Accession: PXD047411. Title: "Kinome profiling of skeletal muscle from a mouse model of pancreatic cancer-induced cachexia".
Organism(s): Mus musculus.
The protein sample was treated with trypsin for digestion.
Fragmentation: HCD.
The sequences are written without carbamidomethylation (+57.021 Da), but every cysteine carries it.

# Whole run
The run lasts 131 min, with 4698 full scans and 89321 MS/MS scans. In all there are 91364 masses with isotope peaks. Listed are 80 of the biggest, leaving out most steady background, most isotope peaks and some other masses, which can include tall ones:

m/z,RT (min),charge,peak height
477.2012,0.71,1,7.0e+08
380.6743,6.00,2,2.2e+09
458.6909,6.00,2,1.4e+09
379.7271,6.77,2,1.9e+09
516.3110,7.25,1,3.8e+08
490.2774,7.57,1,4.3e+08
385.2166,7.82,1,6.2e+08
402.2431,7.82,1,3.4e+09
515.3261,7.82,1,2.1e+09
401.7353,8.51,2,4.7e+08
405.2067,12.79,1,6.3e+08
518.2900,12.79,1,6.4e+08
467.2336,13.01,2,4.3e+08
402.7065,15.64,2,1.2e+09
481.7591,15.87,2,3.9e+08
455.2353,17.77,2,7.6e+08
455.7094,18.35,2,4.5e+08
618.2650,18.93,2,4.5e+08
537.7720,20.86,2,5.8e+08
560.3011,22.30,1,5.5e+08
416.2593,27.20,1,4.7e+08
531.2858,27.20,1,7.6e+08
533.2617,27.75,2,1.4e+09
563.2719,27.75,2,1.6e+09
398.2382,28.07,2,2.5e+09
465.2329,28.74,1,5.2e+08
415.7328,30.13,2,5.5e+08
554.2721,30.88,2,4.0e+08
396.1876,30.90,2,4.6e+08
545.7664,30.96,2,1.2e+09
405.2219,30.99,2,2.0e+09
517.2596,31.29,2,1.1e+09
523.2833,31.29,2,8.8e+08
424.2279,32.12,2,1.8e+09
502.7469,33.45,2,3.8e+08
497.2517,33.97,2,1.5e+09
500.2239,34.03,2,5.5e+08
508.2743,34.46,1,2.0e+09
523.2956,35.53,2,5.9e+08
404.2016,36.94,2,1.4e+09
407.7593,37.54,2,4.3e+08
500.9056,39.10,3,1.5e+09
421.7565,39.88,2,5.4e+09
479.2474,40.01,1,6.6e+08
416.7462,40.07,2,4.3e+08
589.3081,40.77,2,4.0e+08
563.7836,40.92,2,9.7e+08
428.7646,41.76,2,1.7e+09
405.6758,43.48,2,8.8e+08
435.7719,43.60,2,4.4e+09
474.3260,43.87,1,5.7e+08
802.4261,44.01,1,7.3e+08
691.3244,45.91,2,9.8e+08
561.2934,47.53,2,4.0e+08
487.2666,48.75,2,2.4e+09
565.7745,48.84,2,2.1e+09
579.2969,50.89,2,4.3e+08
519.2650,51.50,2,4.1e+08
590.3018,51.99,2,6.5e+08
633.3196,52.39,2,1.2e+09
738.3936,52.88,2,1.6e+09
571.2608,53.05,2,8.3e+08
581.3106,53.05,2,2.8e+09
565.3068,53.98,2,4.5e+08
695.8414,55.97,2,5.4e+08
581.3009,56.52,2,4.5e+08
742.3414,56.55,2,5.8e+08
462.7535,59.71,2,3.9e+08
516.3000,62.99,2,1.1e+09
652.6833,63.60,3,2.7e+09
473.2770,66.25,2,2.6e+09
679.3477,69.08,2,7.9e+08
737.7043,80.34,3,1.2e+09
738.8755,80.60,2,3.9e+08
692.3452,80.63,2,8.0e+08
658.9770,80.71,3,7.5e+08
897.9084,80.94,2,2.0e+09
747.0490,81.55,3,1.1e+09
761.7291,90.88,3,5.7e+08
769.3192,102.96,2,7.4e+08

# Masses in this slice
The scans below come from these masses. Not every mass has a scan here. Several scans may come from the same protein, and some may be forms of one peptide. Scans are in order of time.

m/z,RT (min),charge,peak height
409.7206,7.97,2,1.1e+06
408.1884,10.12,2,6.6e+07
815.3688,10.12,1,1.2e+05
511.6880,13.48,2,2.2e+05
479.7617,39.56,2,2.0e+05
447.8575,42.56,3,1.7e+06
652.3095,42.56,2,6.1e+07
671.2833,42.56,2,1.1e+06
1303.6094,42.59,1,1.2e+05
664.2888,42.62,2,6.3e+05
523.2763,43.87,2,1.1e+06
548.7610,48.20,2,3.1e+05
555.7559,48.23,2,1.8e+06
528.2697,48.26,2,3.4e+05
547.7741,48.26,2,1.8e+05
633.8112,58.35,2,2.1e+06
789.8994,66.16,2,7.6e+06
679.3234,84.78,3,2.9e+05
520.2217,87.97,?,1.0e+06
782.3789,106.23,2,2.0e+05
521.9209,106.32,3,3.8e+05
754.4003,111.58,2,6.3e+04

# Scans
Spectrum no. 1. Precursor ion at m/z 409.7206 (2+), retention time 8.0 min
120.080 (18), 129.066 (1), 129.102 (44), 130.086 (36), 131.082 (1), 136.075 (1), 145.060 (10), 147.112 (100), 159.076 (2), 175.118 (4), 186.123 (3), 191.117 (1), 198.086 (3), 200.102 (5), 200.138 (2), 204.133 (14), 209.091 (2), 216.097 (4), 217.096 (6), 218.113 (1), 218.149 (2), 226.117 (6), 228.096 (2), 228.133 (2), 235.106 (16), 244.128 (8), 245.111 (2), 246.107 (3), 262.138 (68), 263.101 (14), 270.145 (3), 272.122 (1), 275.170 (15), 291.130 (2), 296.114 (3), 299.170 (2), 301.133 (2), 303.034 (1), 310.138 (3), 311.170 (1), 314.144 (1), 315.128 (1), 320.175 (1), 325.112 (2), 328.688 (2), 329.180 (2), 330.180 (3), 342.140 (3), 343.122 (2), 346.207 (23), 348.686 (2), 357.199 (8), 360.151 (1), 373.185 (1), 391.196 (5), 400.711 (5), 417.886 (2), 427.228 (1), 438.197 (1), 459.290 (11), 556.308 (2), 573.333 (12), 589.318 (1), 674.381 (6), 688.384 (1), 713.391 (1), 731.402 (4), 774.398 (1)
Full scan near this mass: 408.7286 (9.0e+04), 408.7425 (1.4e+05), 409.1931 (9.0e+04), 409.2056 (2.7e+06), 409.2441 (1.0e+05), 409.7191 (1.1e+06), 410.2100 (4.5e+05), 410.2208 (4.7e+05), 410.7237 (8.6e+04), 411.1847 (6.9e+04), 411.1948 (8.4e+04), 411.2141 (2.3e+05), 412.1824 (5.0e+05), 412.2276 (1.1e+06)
ID: SGTNIAAGK
P(correct): 99%
Source protein: Sarcoplasmic/endoplasmic reticulum calcium ATPase 1 (Atp2a1, Q8R429) (or a close relative)
Fragment ions: y1+ at 147.112, y1-H2O+ at 129.102, y1-NH3+ at 130.086, y4+ at 346.207, y3+ at 275.170, y2+ at 204.133, y6+ at 573.333, y5+ at 459.290, b2+ at 145.060, y8-H2O++ at 357.199, y7+ at 674.381, int. AAG at 200.102, precursor-H2O++ at 400.711, int. TN at 216.097, y8+ at 731.402, y2-H2O+ at 186.123, b4-H2O+ at 342.140, b3+ at 246.107, int. TN-H2O at 198.086, int. NI at 228.133, y4-NH3+ at 329.180, int. NI-CO at 200.138, int. NIA at 299.170, y6-NH3+ at 556.308, b3-H2O+ at 228.096, int. GT at 159.076, b4-NH3+ at 343.122, y7-H2O++ at 328.688, int. GT-CO at 131.082, b4+ at 360.151, a3+ at 218.113, y8-H2O+ at 713.391, int. AG at 129.066

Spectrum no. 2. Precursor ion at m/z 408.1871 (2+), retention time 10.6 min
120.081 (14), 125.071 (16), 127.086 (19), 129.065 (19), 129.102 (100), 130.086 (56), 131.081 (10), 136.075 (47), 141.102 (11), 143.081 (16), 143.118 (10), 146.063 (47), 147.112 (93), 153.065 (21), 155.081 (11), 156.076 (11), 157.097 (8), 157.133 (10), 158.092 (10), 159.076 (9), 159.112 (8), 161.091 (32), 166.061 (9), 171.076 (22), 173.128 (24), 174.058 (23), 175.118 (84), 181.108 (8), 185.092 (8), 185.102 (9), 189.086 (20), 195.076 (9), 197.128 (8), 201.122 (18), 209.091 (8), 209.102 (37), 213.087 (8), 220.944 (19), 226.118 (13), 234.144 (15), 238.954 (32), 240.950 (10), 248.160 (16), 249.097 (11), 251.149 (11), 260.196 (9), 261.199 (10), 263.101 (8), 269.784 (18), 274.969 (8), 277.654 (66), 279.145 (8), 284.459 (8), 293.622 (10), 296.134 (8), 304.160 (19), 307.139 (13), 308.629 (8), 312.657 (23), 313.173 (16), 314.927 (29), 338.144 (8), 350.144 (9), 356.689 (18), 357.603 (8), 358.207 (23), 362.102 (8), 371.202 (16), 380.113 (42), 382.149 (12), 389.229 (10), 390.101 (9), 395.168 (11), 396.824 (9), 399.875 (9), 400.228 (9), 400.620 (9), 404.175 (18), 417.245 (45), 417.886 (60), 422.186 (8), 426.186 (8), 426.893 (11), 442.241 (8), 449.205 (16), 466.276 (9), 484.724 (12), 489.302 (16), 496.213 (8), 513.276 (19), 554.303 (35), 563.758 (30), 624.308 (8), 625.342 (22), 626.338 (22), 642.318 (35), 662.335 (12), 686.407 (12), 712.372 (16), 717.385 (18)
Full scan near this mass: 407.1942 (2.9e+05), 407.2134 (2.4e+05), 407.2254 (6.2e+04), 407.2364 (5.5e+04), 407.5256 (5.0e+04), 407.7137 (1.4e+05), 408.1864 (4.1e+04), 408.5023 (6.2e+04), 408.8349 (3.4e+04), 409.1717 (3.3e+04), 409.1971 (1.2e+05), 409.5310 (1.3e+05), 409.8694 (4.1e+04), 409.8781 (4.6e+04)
ID: (ac)-MEAAHSK
P(correct): 99%
Source protein: Sarcoplasmic/endoplasmic reticulum calcium ATPase 1 (Atp2a1, Q8R429)
Fragment ions: y1-H2O+ at 129.102, y1+ at 147.112, y1-NH3+ at 130.086, a1+ at 146.063, y6+ at 642.318, b1+ at 174.058, y6-H2O++ at 312.657, y5+ at 513.276, y3+ at 371.202, y2+ at 234.144, y4+ at 442.241, y6-H2O+ at 624.308

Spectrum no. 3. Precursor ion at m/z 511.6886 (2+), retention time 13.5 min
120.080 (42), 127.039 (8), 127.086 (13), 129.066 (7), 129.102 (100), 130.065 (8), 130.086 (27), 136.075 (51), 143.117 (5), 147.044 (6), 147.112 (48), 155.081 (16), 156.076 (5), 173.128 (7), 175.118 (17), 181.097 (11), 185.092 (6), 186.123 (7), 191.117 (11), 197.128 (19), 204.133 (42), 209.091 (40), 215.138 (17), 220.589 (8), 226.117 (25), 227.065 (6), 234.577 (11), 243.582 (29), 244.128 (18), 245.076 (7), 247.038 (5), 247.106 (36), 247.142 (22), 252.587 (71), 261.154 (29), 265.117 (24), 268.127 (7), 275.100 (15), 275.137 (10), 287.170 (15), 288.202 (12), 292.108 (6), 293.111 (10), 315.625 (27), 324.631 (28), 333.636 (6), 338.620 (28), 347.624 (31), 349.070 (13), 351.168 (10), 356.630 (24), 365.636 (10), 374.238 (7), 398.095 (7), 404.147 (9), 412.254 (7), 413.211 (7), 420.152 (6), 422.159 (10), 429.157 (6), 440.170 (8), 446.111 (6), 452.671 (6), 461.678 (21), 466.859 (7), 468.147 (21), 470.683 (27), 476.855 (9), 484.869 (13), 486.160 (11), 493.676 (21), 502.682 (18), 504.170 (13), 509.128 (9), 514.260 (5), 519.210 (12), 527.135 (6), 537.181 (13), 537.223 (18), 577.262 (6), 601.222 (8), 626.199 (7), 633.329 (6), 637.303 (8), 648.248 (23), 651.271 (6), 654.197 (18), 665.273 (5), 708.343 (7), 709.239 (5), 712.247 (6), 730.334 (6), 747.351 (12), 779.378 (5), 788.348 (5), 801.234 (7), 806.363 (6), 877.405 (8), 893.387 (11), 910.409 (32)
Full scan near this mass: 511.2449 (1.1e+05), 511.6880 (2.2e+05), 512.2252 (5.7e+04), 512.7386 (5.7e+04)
ID: EYEPEM(ox)GK plus an aluminium ion in place of three protons (+23.958 Da), site not determined
P(correct): 90%
Source protein: Sarcoplasmic/endoplasmic reticulum calcium ATPase 1 (Atp2a1, Q8R429) (or a close relative)
Fragment ions: y1-H2O+ at 129.102, y4++ at 252.587, Imm-Y at 136.075, y1+ at 147.112, y2+ at 204.133, y4-H2O++ at 243.582, y1-NH3+ at 130.086, a2+ at 265.117, y6-H2O++ at 356.630, precursor-H2O++ at 502.682, b5-H2O+ at 654.197, y5-CH4SO+ at 537.223, b2-H2O+ at 275.100, y3-CH4SO+ at 287.170, y4+ at 504.170, b4+ at 519.210, y4-H2O+ at 486.160, y6++ at 365.636, b2+ at 293.111, b3+ at 422.159, y3+ at 351.168, b3-H2O+ at 404.147, y4-CH4SO++ at 220.589, y5+ at 601.222, y4-CH4SO+ at 440.170, int. PE(al)M(ox) at 398.095, y2-H2O+ at 186.123, b6-H2O+ at 801.234, int. EPE(al)M(ox) at 527.135, y5-H2O++ at 292.108, y6-H2O+ at 712.247, y6-CH4SO++ at 333.636

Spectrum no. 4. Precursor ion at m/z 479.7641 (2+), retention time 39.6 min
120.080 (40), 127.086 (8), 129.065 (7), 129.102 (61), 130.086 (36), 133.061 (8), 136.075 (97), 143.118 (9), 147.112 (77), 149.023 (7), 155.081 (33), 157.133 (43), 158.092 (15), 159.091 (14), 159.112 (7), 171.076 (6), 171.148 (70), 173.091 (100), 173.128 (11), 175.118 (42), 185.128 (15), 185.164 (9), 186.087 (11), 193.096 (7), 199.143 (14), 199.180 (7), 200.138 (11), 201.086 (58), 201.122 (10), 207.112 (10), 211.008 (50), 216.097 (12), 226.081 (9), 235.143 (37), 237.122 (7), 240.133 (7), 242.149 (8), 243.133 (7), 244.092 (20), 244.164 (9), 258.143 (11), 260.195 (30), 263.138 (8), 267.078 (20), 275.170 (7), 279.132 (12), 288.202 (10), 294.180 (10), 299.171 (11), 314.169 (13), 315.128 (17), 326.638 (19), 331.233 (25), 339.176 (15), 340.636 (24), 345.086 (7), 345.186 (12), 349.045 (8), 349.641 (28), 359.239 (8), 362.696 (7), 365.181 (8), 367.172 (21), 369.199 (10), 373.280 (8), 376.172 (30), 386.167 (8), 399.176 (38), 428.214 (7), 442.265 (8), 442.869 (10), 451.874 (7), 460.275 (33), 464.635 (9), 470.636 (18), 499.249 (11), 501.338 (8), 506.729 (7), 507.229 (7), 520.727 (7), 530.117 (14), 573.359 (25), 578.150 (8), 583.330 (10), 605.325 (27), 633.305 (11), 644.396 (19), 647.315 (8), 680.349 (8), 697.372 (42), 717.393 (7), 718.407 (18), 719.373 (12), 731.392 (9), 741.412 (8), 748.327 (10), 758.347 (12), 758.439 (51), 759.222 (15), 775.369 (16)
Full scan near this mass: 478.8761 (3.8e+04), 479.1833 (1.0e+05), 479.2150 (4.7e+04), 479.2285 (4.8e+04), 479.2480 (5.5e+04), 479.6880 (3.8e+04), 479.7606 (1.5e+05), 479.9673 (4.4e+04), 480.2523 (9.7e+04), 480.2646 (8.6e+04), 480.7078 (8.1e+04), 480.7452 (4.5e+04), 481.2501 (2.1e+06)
ID: AENAIEALK
P(correct): 99%
Source protein: Sarcoplasmic/endoplasmic reticulum calcium ATPase 1 (Atp2a1, Q8R429) (or a close relative)
Fragment ions: a2+ at 173.091, y1+ at 147.112, y1-H2O+ at 129.102, b2+ at 201.086, y7+ at 758.439, y1-NH3+ at 130.086, y4+ at 460.275, y2+ at 260.195, y3+ at 331.233, y5+ at 573.359, y6+ at 644.396, b3+ at 315.128, int. AIE at 314.169, int. NAI at 299.171, b5+ at 499.249, y7-NH3+ at 741.412, y4-H2O+ at 442.265, b4+ at 386.167, int. ENAI at 428.214

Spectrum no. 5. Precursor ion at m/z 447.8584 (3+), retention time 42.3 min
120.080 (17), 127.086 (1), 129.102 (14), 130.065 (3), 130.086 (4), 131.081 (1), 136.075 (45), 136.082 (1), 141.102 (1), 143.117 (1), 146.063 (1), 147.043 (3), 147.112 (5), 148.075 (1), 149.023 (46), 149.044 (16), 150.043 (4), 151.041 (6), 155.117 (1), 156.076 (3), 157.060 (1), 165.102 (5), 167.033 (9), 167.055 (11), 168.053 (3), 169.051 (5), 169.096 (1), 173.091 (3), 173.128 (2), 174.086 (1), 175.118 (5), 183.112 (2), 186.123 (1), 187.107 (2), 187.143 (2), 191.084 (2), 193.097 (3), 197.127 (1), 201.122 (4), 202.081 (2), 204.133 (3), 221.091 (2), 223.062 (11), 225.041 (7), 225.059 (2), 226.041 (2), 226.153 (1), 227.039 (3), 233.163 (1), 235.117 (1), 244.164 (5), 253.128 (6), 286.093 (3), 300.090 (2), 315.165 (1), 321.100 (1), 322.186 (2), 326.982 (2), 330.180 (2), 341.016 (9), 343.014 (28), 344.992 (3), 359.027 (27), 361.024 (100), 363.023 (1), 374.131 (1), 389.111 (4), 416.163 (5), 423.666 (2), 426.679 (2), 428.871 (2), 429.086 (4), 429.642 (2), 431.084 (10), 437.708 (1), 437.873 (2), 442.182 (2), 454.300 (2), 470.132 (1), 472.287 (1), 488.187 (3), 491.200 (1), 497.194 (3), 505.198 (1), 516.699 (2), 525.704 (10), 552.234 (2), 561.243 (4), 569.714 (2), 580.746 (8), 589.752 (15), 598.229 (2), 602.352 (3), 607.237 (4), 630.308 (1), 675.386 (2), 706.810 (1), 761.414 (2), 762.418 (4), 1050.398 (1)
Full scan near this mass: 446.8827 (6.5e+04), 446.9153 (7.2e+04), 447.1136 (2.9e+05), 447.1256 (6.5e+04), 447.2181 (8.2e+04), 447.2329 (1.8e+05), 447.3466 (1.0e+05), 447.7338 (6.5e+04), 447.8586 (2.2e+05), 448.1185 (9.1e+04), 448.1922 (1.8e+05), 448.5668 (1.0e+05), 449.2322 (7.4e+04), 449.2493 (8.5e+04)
ID: YGPNELPAEEGK with a calcium ion in place of two protons (+37.947 Da) (unlocalised)
P(correct): 40%
Source protein: Sarcoplasmic/endoplasmic reticulum calcium ATPase 1 (Atp2a1, Q8R429), if the peptide is right
Fragment ions: Imm-Y at 136.075, y11++ at 589.752, y1-H2O+ at 129.102, y11-H2O++ at 580.746, y1+ at 147.112, y10++ at 561.243, y1-NH3+ at 130.086, y2+ at 204.133, a2+ at 193.097, b2+ at 221.091, y10-H2O++ at 552.234, precursor-NH3+++ at 442.182, y2-NH3+ at 187.107, y6+ at 630.308, y3-H2O+ at 315.165, y2-H2O+ at 186.123

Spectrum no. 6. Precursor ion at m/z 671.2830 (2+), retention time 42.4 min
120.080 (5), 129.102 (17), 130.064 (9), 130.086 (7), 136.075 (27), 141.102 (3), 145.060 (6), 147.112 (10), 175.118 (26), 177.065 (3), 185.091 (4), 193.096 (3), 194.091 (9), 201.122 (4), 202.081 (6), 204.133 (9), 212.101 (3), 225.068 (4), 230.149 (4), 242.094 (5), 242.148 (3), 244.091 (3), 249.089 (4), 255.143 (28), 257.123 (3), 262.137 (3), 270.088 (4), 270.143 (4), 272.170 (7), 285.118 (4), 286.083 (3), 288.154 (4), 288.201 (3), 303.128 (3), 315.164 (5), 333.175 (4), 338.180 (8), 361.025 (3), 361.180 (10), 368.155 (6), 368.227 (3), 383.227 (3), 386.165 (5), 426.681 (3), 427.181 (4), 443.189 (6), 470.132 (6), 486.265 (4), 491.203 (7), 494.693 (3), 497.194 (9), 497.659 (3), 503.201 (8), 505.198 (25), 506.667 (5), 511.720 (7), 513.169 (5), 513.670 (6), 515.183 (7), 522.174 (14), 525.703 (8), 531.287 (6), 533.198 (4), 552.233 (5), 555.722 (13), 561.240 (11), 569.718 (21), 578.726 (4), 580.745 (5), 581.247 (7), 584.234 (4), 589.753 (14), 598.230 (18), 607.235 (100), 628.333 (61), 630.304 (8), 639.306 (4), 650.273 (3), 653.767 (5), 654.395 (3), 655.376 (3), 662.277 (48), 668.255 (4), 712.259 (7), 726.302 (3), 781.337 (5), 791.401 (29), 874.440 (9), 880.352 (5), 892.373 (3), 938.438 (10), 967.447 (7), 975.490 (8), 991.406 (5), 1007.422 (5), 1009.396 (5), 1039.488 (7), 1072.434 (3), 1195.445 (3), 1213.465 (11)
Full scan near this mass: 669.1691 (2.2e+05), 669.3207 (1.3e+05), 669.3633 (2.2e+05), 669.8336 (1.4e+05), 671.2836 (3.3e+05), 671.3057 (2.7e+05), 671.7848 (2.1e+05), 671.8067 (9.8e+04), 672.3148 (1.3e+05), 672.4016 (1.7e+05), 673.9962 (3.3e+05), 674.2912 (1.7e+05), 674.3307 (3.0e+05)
ID: YGPNELPAEEGK plus a calcium ion in place of two protons (+37.947 Da), site not determined
P(correct): 75%
Source protein: Sarcoplasmic/endoplasmic reticulum calcium ATPase 1 (Atp2a1, Q8R429), if the peptide is right
Fragment ions: precursor-H2O++ at 662.277, Imm-Y at 136.075, y1-H2O+ at 129.102, y11++ at 589.753, y10++ at 561.240, y1+ at 147.112, y2+ at 204.133, y6+ at 630.304, b6+ at 712.259, y1-NH3+ at 130.086, y11-H2O++ M+1 at 581.247, b9+ at 1009.396, y10-H2O++ at 552.233, y3-H2O+ at 315.164, y11-H2O++ at 580.745, b8+ at 880.352, int. PAEE at 427.181, y3+ at 333.175, a2+ at 193.096, y8-H2O+ at 892.373, b11+ at 1195.445

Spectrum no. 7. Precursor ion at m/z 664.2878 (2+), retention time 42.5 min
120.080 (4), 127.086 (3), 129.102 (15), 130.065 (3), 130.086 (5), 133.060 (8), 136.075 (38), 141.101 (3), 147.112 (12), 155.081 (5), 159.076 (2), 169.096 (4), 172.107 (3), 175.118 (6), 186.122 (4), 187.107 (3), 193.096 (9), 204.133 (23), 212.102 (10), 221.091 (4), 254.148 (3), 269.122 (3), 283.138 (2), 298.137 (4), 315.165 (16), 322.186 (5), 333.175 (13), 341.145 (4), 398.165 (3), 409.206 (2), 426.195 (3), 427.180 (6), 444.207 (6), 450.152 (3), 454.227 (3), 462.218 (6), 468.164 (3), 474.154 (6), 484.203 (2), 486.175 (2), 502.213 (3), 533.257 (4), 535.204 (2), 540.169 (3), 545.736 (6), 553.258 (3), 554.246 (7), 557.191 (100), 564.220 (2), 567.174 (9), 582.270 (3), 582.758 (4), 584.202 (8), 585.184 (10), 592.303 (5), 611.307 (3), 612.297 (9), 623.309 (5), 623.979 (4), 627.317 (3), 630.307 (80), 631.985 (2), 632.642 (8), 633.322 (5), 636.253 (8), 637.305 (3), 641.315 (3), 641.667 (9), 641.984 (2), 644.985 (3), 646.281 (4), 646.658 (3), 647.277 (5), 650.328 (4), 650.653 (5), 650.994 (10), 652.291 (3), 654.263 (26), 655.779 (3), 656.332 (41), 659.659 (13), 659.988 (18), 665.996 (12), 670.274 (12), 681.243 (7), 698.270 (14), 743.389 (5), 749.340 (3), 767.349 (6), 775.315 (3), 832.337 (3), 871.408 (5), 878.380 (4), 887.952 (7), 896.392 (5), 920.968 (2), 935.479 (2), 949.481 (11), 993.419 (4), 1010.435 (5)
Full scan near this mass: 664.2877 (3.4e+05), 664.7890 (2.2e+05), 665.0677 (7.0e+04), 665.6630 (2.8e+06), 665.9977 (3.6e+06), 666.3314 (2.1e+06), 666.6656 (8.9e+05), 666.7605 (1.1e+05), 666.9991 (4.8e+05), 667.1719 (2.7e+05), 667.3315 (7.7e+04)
ID: YGPNELPAEEGK and an aluminium ion in place of three protons (+23.958 Da), position not fixed by the fragments
P(correct): 90%
Source protein: Sarcoplasmic/endoplasmic reticulum calcium ATPase 1 (Atp2a1, Q8R429)
Fragment ions: a5+ at 557.191, y6+ at 630.307, Imm-Y at 136.075, y2+ at 204.133, y3-H2O+ at 315.165, y1-H2O+ at 129.102, b6+ at 698.270, y3+ at 333.175, y1+ at 147.112, a6+ at 670.274, b5+ at 585.184, a2+ at 193.096, y6-H2O+ at 612.297, b5-H2O+ at 567.174, y10++ at 554.246, b6-NH3+ at 681.243, int. PAEE at 427.180, y10-NH3++ at 545.736, y4-H2O+ at 444.207, y4+ at 462.218, y1-NH3+ at 130.086, y9+ at 1010.435, y8+ at 896.392, y7+ at 743.389, y5+ at 533.257, y11++ at 582.758, y2-H2O+ at 186.122, int. PAE at 298.137, y8-H2O+ at 878.380, b2+ at 221.091, precursor-NH3++ at 655.779, int. GPN at 269.122, y2-NH3+ at 187.107, int. PAEEG at 484.203

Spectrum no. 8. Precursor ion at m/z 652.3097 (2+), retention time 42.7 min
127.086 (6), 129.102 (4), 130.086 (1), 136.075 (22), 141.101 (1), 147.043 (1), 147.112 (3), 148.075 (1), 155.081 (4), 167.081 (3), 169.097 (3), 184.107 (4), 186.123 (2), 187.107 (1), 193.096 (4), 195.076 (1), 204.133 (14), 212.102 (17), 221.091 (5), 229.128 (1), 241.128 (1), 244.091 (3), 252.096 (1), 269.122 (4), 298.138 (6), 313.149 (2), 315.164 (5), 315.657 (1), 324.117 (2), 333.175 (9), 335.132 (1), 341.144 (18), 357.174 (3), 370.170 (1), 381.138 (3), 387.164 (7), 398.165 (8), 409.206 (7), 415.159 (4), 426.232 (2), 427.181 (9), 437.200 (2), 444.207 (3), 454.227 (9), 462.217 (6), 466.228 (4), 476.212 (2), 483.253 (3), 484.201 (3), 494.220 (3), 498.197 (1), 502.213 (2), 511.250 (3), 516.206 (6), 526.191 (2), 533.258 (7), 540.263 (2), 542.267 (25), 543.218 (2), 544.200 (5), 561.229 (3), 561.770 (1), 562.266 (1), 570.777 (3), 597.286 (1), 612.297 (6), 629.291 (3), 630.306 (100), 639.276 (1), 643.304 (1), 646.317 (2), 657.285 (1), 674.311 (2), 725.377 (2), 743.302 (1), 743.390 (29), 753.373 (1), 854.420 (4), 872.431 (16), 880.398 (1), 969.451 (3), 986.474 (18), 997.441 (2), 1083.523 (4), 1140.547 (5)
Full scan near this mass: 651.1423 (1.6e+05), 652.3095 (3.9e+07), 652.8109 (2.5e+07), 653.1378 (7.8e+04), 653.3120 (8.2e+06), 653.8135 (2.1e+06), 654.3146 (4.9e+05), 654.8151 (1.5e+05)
Relative to scan 7, this peptide measures about 23.96 Da lighter. The peaks in common include that scan's b2+, y1+, y2+, y3+, y4+, y5+, y6+ and y7+. Moved by the same mass, divided by the ion's charge: that scan's b5+ to 561.229, b6+ to 674.311, y8+ to 872.431, y9+ to 986.474, y10++ to 542.267.
ID: YGPNELPAEEGK
P(correct): 99%
Source protein: Sarcoplasmic/endoplasmic reticulum calcium ATPase 1 (Atp2a1, Q8R429)
Fragment ions: y6+ at 630.306, y7+ at 743.390, y10++ at 542.267, Imm-Y at 136.075, y9+ at 986.474, int. PNE at 341.144, int. PN at 212.102, y8+ at 872.431, y2+ at 204.133, int. PAEE at 427.181, y3+ at 333.175, int. PNEL at 454.227, int. GPNE at 398.165, y5+ at 533.258, int. PAE at 298.138, int. GP-CO at 127.086, y4+ at 462.217, y6-H2O+ at 612.297, y3-H2O+ at 315.164, y11+ at 1140.547, b5-NH3+ at 544.200, b2+ at 221.091, y8-H2O+ at 854.420, b4-NH3+ at 415.159, int. GPN at 269.122, int. GP at 155.081, int. PN-CO at 184.107, y10+ at 1083.523, a2+ at 193.096, y1-H2O+ at 129.102, y1+ at 147.112, y11++ at 570.777, int. NE at 244.091, y4-H2O+ at 444.207, int. PAEEG at 484.201, int. NEL at 357.174, y9-NH3+ at 969.451, int. PA at 169.097, b5+ at 561.229, y2-H2O+ at 186.123, b5-H2O+ at 543.218, a6+ at 646.317, b6+ at 674.311, y7-H2O+ at 725.377, precursor-H2O++ at 643.304, y11-NH3++ at 562.266, y11-H2O++ at 561.770, int. PA-CO at 141.101, y1-NH3+ at 130.086, b6-NH3+ at 657.285, y2-NH3+ at 187.107, y6++ at 315.657

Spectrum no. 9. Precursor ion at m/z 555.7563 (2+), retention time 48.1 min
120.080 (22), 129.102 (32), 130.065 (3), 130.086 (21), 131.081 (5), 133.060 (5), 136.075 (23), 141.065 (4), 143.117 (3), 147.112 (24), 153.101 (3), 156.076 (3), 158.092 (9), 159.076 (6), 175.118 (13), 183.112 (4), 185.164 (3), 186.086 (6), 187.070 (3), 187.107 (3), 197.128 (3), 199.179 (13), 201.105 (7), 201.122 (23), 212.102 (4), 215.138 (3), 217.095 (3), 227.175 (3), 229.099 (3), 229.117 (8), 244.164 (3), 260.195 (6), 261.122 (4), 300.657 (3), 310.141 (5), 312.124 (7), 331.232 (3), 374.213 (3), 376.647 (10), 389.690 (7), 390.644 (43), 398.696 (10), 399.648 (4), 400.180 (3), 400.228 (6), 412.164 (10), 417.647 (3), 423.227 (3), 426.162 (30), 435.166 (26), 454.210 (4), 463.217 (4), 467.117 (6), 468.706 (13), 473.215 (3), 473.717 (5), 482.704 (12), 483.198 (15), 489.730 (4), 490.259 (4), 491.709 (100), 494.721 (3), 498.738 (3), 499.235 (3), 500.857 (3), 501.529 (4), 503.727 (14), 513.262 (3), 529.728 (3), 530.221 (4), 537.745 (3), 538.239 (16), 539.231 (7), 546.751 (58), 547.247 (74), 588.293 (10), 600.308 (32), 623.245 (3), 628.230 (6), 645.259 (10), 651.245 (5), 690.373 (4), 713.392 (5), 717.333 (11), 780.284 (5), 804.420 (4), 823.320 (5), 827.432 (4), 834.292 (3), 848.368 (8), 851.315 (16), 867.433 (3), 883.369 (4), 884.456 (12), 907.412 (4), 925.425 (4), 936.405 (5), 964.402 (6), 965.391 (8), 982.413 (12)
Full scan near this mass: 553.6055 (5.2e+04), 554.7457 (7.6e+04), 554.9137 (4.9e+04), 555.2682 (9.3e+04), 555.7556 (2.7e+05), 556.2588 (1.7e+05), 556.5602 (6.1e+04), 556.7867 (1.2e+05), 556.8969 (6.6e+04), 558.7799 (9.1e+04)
Against scan 4, this peptide measures about 151.98 Da heavier. The peaks in common include that scan's y1+, y2+ and y3+. Shifted by that mass: that scan's b3+ to 467.117 (b4+ here), b5+ to 651.245 (b6+ here).
ID: NAENAIEALK with a calcium ion in place of two protons (+37.947 Da) (unlocalised)
P(correct): 90%
Source protein: Sarcoplasmic/endoplasmic reticulum calcium ATPase 1 (Atp2a1, Q8R429) (or a close relative)
Fragment ions: precursor-NH3++ at 547.247, precursor-H2O++ at 546.751, y1-H2O+ at 129.102, y1+ at 147.112, y1-NH3+ at 130.086, b8+ at 851.315, a2+ at 158.092, y2+ at 260.195, b4+ at 467.117, b2+ at 186.086, b9+ at 964.402, b6+ at 651.245, a9+ at 936.405, b7+ at 780.284, a8+ at 823.320, y9-H2O++ at 489.730, y8-H2O++ at 454.210, y8++ at 463.217, y8+ at 925.425, y8-H2O+ at 907.412, y9++ M+1 at 499.235, y9++ at 498.738, b8-NH3+ at 834.292, a6+ at 623.245, y3+ at 331.232

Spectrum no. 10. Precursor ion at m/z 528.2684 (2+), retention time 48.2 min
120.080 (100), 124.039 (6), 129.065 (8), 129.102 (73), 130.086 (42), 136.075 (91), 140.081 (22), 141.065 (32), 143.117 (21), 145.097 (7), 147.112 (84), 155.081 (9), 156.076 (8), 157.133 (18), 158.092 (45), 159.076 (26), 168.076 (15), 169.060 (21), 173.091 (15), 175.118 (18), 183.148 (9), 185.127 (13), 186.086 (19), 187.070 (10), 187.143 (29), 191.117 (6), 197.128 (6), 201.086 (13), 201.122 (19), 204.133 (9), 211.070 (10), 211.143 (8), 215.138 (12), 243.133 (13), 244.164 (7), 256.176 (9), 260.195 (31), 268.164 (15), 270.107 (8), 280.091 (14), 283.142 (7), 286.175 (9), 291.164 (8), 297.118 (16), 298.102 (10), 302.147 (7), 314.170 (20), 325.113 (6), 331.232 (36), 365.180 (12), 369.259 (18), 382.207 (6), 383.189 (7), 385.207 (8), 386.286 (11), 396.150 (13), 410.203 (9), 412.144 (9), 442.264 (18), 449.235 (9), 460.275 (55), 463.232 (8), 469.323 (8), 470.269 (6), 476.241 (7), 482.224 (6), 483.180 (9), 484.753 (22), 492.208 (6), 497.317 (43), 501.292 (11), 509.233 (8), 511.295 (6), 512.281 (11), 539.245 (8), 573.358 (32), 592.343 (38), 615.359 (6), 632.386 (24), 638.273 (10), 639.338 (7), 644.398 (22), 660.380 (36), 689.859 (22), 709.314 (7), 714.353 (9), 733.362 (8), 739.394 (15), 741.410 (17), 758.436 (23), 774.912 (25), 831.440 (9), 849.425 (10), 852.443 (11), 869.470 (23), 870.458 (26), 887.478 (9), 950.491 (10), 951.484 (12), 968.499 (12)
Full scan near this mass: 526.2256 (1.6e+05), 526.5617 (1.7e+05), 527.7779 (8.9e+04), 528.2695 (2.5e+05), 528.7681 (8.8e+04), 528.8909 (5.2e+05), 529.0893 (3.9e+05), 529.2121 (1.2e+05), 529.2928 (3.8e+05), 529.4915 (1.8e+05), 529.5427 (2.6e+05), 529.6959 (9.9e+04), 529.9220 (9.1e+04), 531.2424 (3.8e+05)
ID: N(-nh3)AENAIEALK
P(correct): 50%
Close rivals: NAEN(-nh3)AIEALK (15%)
These differ only in where the modification sits.
Source protein: Sarcoplasmic/endoplasmic reticulum calcium ATPase 1 (Atp2a1, Q8R429) (or a close relative), if the peptide is right
Fragment ions, assuming the first: y1+ at 147.112, y1-H2O+ at 129.102, y4+ at 460.275, y1-NH3+ at 130.086, y3+ at 331.232, y5+ at 573.358, a2+ at 141.065, y2+ at 260.195, y8-NH3+ at 870.458, y7+ at 758.436, y8-H2O+ at 869.470, y6+ at 644.398, b2+ at 169.060, int. AIE at 314.170, y4-H2O+ at 442.264, y7-NH3+ at 741.410, b3-H2O+ at 280.091, b3+ at 298.102, b4+ at 412.144, y8+ at 887.478, b5+ at 483.180, int. AIEA at 385.207, a3+ at 270.107

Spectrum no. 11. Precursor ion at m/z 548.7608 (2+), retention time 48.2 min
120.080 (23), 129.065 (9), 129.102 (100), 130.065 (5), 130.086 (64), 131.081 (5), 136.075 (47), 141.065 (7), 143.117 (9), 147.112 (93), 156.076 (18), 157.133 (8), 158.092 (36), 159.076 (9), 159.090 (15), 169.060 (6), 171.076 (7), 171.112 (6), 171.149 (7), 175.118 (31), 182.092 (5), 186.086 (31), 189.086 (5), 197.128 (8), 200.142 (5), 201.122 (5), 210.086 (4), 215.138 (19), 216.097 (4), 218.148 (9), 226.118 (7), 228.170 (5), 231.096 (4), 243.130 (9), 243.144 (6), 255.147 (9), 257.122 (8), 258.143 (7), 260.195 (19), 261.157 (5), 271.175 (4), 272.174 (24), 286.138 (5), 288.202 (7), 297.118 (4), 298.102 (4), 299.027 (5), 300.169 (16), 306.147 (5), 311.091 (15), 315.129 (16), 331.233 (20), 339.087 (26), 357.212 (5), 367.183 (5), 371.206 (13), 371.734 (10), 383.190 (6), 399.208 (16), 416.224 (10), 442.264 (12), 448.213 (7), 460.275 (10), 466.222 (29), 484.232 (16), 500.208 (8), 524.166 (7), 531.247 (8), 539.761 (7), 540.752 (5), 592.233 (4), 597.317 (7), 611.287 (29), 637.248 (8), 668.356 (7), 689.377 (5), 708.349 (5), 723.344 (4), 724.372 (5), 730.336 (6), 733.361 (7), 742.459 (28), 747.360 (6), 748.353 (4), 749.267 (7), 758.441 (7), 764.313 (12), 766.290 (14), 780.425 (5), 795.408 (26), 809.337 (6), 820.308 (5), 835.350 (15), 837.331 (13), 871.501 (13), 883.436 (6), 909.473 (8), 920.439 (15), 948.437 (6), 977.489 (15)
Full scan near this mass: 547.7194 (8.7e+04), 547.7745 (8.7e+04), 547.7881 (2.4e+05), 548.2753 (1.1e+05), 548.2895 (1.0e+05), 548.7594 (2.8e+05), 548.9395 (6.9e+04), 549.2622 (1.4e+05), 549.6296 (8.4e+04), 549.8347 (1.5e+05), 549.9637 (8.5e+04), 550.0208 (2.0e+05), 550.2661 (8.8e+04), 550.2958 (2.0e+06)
Compared with scan 9, this peptide measures about 13.99 Da lighter. Recurring here: scan 9's b2+, y1+, y2+ and y3+. Shifted by that mass: scan 9's b6+ to 637.248, b7+ to 766.290, b8+ to 837.331.
ID: NAENAIEALK, carrying an aluminium ion in place of three protons (+23.958 Da) at an undetermined site
P(correct): 90%
Source protein: Sarcoplasmic/endoplasmic reticulum calcium ATPase 1 (Atp2a1, Q8R429) (or a close relative)
Fragment ions: y1-H2O+ at 129.102, y1+ at 147.112, y1-NH3+ at 130.086, a2+ at 158.092, b2+ at 186.086, b3+ at 339.087, y3+ at 331.233, y2+ at 260.195, a3+ at 311.091, b7+ at 766.290, b8+ at 837.331, y7-NH3++ at 371.206, y4-H2O+ at 442.264, y4+ at 460.275, b6+ at 637.248, b5+ at 524.166, y7+ at 758.441, b7-NH3+ at 749.267, precursor-H2O++ at 539.761, a8+ at 809.337, b2-NH3+ at 169.060, b8-NH3+ at 820.308

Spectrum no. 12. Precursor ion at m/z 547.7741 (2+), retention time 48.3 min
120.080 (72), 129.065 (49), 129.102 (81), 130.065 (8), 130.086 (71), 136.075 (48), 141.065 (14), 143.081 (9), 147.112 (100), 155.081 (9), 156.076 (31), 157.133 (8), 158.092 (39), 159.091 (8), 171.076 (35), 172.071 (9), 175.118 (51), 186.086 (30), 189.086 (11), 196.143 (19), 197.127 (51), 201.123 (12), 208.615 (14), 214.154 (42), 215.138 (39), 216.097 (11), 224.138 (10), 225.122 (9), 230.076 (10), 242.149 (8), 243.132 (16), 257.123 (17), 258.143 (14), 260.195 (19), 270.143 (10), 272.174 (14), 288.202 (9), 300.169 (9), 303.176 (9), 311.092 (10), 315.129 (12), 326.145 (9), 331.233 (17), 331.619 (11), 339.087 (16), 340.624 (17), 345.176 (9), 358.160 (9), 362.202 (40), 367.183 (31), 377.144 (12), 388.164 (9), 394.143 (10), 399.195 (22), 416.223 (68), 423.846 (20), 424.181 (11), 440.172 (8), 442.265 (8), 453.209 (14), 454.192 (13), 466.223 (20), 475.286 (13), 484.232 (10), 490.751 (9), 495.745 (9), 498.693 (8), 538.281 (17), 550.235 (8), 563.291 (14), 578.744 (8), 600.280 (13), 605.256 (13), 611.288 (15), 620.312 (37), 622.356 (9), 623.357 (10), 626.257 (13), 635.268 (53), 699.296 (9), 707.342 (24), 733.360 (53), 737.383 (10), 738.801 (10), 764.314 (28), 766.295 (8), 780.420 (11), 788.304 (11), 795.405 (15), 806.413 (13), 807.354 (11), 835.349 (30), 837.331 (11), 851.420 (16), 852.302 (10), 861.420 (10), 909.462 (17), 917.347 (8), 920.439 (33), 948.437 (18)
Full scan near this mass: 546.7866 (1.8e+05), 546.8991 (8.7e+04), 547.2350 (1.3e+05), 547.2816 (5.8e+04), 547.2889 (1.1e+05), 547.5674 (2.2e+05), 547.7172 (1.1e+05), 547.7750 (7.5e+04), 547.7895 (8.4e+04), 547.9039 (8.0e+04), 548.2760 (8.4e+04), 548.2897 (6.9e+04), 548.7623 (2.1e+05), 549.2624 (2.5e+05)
Against scan 11, this peptide measures about 1.97 Da lighter. Recurring here: that scan's b2+, y1+, y2+ and y3+. Moved by the same mass: scan 11's b7+ to 764.314, b8+ to 835.349.
ID: NAENAIEALK + a sodium ion in place of a proton (+21.982 Da) (site open)
P(correct): 90%
Source protein: Sarcoplasmic/endoplasmic reticulum calcium ATPase 1 (Atp2a1, Q8R429) (or a close relative)
Fragment ions: y1+ at 147.112, y1-H2O+ at 129.102, y1-NH3+ at 130.086, a2+ at 158.092, a9+ at 920.439, b2+ at 186.086, b8+ at 835.349, b7+ at 764.314, y2+ at 260.195, b9+ at 948.437, y8+ at 909.462, y3+ at 331.233, b3+ at 315.129, a8+ at 807.354, y7+ at 780.420, y9++ at 490.751

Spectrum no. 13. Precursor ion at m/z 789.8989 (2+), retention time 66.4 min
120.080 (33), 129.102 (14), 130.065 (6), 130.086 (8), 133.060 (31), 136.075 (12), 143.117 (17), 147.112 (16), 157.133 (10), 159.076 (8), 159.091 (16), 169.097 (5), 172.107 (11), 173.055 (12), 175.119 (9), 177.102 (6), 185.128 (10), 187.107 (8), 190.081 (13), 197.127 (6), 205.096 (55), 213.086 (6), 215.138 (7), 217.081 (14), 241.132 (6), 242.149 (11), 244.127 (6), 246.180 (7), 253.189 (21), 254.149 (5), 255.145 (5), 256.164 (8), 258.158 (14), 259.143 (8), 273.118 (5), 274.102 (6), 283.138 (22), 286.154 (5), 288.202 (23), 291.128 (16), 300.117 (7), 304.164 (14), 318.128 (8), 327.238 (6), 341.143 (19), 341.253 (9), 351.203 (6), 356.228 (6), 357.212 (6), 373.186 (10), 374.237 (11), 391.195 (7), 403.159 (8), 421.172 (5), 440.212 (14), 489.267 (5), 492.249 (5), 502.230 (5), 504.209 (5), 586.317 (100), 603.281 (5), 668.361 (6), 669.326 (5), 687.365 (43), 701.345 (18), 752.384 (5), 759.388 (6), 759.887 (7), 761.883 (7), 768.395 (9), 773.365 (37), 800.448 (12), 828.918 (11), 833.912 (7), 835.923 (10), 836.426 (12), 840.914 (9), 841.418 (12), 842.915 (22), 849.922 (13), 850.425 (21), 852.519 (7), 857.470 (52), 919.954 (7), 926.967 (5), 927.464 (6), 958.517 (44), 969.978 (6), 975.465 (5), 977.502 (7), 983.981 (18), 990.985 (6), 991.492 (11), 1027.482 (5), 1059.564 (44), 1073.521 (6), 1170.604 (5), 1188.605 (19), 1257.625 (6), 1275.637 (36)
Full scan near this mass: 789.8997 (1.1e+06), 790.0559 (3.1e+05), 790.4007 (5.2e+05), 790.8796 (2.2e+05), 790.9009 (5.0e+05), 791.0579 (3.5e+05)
ID: FGVSETTGLTPDQVK
P(correct): 99%
Source protein: Sarcoplasmic/endoplasmic reticulum calcium ATPase 1 (Atp2a1, Q8R429)
Fragment ions: y5+ at 586.317, b2+ at 205.096, y8+ at 857.470, y9+ at 958.517, y10+ at 1059.564, y6+ at 687.365, y12+ at 1275.637, Imm-F at 120.080, y11+ at 1188.605, int. PDQ at 341.143, y1+ at 147.112, int. SE at 217.081, y1-H2O+ at 129.102, b3+ at 304.164, int. PDQV at 440.212, y7+ at 800.448, y3+ at 374.237, b4-H2O+ at 373.186, y1-NH3+ at 130.086, int. SET at 318.128, int. TG at 159.076, int. VS at 187.107, int. LT at 215.138, y2+ at 246.180, int. SET-H2O at 300.117, b4+ at 391.195, int. GVS at 244.127, y3-NH3+ at 357.212, y12-H2O+ at 1257.625, a2+ at 177.102, int. LT-H2O at 197.127, y3-H2O+ at 356.228, int. PD at 213.086, b3-H2O+ at 286.154, b6-H2O+ at 603.281, y4+ at 489.267, b5-H2O+ at 502.230, int. VS-H2O at 169.097, y11-H2O+ at 1170.604, b10-H2O+ at 975.465

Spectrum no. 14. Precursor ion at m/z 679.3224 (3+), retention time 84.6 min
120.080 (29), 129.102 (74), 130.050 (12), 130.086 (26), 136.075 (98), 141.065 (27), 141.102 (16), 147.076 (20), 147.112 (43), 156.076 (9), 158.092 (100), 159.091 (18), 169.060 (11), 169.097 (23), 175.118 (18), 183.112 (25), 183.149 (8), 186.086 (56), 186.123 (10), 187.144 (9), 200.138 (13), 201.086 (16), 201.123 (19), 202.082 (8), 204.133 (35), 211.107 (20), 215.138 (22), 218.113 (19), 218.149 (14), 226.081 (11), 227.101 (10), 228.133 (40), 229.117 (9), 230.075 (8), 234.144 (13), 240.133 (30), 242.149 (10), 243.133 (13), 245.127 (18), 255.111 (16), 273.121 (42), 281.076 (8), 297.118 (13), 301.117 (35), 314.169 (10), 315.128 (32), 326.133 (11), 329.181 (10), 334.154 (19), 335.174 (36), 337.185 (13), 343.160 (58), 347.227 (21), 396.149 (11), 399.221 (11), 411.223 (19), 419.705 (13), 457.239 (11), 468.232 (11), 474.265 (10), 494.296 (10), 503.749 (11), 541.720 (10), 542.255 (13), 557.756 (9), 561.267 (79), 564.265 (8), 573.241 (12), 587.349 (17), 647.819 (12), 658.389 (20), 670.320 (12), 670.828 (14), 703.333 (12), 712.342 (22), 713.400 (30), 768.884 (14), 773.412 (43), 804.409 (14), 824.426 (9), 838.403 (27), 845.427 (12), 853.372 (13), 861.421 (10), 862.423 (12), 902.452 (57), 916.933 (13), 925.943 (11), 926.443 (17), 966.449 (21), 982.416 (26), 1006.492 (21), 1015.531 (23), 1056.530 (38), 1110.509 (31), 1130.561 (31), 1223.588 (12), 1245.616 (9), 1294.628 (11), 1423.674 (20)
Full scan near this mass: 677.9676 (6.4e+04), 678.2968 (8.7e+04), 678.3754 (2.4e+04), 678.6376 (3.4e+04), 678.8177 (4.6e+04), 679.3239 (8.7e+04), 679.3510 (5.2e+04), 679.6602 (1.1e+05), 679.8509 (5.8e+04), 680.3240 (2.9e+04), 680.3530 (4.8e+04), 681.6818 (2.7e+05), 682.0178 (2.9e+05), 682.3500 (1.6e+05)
Relative to scan 9, this peptide measures about 925.45 Da heavier. The peaks in common include scan 9's b2+ and y1+. Shifted by that mass, divided by the ion's charge: scan 9's y8++ to 925.943 (y16++ here).
ID: NAENAIEALKEYEPEMGK
P(correct): 99%
Source protein: Sarcoplasmic/endoplasmic reticulum calcium ATPase 1 (Atp2a1, Q8R429) (or a close relative)
Fragment ions: a2+ at 158.092, Imm-Y at 136.075, y5+ at 561.267, y1-H2O+ at 129.102, b2+ at 186.086, y1+ at 147.112, y3+ at 335.174, y2+ at 204.133, b3+ at 315.128, y9+ at 1110.509, y8+ at 982.416, y1-NH3+ at 130.086, y12++ at 712.342, y12+ at 1423.674, y16++ M+1 at 926.443, y13++ at 768.884, y7+ at 853.372, b3-H2O+ at 297.118, y10+ at 1223.588, y11++ at 647.819, y12-H2O++ at 703.333, y16++ at 925.943, y11+ at 1294.628, b2-NH3+ at 169.060, y15++ at 861.421, int. AIE at 314.169, y2-H2O+ at 186.123
Further peaks fit a co-eluting peptide: LNDLEDALQQAK (2+), giving y2+ at 218.149, b2+ at 228.133, b3+ at 343.160, y4+ at 474.265, y5+ at 587.349, y6+ at 658.389, y7+ at 773.412, y8+ at 902.452, y9+ at 1015.531, y10+ at 1130.561

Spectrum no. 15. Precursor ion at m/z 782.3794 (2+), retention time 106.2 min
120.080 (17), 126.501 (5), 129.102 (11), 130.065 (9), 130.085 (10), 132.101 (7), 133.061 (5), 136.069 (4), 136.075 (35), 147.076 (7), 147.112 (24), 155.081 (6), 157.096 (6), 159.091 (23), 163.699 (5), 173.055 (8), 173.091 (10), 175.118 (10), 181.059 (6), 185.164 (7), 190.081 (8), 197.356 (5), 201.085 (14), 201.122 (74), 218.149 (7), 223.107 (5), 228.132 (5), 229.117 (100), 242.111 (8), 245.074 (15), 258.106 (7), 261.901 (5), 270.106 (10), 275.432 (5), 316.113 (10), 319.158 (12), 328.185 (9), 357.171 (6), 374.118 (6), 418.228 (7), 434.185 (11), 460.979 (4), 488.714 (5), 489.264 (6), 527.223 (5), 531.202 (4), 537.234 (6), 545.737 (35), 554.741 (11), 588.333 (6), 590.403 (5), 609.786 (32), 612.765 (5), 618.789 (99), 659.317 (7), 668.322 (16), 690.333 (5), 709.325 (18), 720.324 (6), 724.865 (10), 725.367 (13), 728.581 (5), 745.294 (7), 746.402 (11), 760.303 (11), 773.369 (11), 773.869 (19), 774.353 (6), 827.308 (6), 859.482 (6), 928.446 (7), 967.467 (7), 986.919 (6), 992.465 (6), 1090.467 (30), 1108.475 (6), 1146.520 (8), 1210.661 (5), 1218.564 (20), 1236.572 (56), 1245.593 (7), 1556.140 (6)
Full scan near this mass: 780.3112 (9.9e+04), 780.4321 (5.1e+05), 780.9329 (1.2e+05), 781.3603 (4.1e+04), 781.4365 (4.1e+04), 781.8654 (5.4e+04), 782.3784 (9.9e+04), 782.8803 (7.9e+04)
ID: DIVPGDIVEVAVGDK plus a calcium ion in place of two protons (+37.947 Da), site not determined
P(correct): 90%
Source protein: Sarcoplasmic/endoplasmic reticulum calcium ATPase 1 (Atp2a1, Q8R429) (or a close relative)
Fragment ions: b2+ at 229.117, y12++ at 618.789, a2+ at 201.122, y12+ at 1236.572, y12-H2O++ at 609.786, y1+ at 147.112, y12-H2O+ at 1218.564, precursor-NH3++ at 773.869, y13++ at 668.322, y14++ M+1 at 725.367, y3+ at 319.158, y1-H2O+ at 129.102, precursor-H2O++ at 773.369, y14++ at 724.865, y1-NH3+ at 130.085, int. PGD at 270.106, b3+ at 328.185, int. GD at 173.055, b11+ at 1146.520, y4+ at 418.228, y13-H2O++ at 659.317, b12+ at 1245.593, y9+ at 967.467, y6+ at 588.333, y5+ at 489.264, int. VG at 157.096, int. PG at 155.081, int. AVG at 228.132

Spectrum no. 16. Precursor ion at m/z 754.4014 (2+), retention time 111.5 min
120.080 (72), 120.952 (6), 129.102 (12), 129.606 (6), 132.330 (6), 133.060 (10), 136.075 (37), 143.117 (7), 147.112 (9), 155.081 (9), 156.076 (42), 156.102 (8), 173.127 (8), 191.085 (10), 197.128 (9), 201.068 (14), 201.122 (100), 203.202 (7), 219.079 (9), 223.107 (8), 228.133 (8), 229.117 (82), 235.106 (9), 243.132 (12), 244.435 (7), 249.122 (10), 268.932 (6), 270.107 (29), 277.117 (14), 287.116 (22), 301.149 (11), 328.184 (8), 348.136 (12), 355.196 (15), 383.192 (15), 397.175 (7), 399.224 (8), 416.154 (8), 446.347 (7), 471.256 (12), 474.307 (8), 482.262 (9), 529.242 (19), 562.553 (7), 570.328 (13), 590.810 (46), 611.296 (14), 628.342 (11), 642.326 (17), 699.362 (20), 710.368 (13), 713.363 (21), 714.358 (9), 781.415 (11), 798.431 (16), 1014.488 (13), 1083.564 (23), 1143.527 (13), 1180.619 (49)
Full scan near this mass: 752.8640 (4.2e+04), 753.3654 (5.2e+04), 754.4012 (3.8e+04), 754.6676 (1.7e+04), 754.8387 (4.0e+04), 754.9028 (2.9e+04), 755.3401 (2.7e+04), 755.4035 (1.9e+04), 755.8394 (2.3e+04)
Against scan 15, the neutral mass is about 55.96 Da lighter. Recurring here: that scan's b2+, b3+ and y1+. Shifted by that mass, divided by the ion's charge: that scan's y12+ to 1180.619, y12++ to 590.810.
ID: DIVPGDIVEVAVGD(-h2o)K
P(correct): 85%
Source protein: Sarcoplasmic/endoplasmic reticulum calcium ATPase 1 (Atp2a1, Q8R429) (or a close relative)
Fragment ions: a2+ at 201.122, b2+ at 229.117, y12+ at 1180.619, y12++ at 590.810, int. PGD at 270.107, y11+ at 1083.564, y7+ at 699.362, y8+ at 798.431, y4-NH3+ at 383.192, int. PGDIVE at 611.296, y6+ at 570.328, b7+ at 710.368, y1-H2O+ at 129.102, y5+ at 471.256, y3+ at 301.149, y8-NH3+ at 781.415, b5+ at 482.262, int. VP at 197.128, int. PG at 155.081, y1+ at 147.112, int. AVG at 228.133, int. VEVA at 399.224, b3+ at 328.184

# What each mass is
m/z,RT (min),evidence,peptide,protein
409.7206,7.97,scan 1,SGTNIAAGK,Atp2a1 (or a close relative)
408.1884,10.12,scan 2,(ac)-MEAAHSK,Atp2a1
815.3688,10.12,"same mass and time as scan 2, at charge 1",(ac)-MEAAHSK,Atp2a1
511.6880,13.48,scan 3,EYEPEM(ox)GK with an aluminium ion in place of three protons (+23.958 Da) (unlocalised),Atp2a1 (or a close relative)
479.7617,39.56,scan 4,AENAIEALK,Atp2a1 (or a close relative)
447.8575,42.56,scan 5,YGPNELPAEEGK with a calcium ion in place of two protons (+37.947 Da) (unlocalised) (only a guess),"Atp2a1, if the peptide is right"
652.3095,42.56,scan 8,YGPNELPAEEGK,Atp2a1
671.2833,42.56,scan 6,YGPNELPAEEGK with a calcium ion in place of two protons (+37.947 Da); the site is not settled (uncertain),"Atp2a1, if the peptide is right"
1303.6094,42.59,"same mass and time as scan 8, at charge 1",YGPNELPAEEGK,Atp2a1
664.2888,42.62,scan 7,YGPNELPAEEGK with an aluminium ion in place of three protons (+23.958 Da); the site is not settled,Atp2a1
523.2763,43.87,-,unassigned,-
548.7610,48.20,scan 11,NAENAIEALK with an aluminium ion in place of three protons (+23.958 Da) (unlocalised),Atp2a1 (or a close relative)
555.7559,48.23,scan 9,NAENAIEALK + a calcium ion in place of two protons (+37.947 Da) (site open),Atp2a1 (or a close relative)
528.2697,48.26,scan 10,N(-nh3)AENAIEALK (only a guess),"Atp2a1 (or a close relative), if the peptide is right"
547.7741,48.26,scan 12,"NAENAIEALK plus a sodium ion in place of a proton (+21.982 Da), site not determined",Atp2a1 (or a close relative)
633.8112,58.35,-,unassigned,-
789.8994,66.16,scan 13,FGVSETTGLTPDQVK,Atp2a1
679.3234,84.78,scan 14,NAENAIEALKEYEPEMGK,Atp2a1 (or a close relative)
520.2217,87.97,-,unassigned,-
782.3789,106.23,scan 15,DIVPGDIVEVAVGDK with a calcium ion in place of two protons (+37.947 Da); the site is not settled,Atp2a1 (or a close relative)
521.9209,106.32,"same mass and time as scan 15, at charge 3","DIVPGDIVEVAVGDK, carrying a calcium ion in place of two protons (+37.947 Da) at an undetermined site",Atp2a1 (or a close relative)
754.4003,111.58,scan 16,DIVPGDIVEVAVGD(-h2o)K,Atp2a1 (or a close relative)

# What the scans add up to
- Scans 1, 2, 3, 4, 7, 8, 9, 11, 12, 13, 14, 15 and 16: 9 peptides of Sarcoplasmic/endoplasmic reticulum calcium ATPase 1 (Atp2a1, Q8R429). These scans cover residues 1-7, 16-30, 36-47, 111-128, 144-158 and 210-218 of its 994 residues. 6 of the peptides could also come from a close relative. Scans 5, 6 and 10 may belong here too.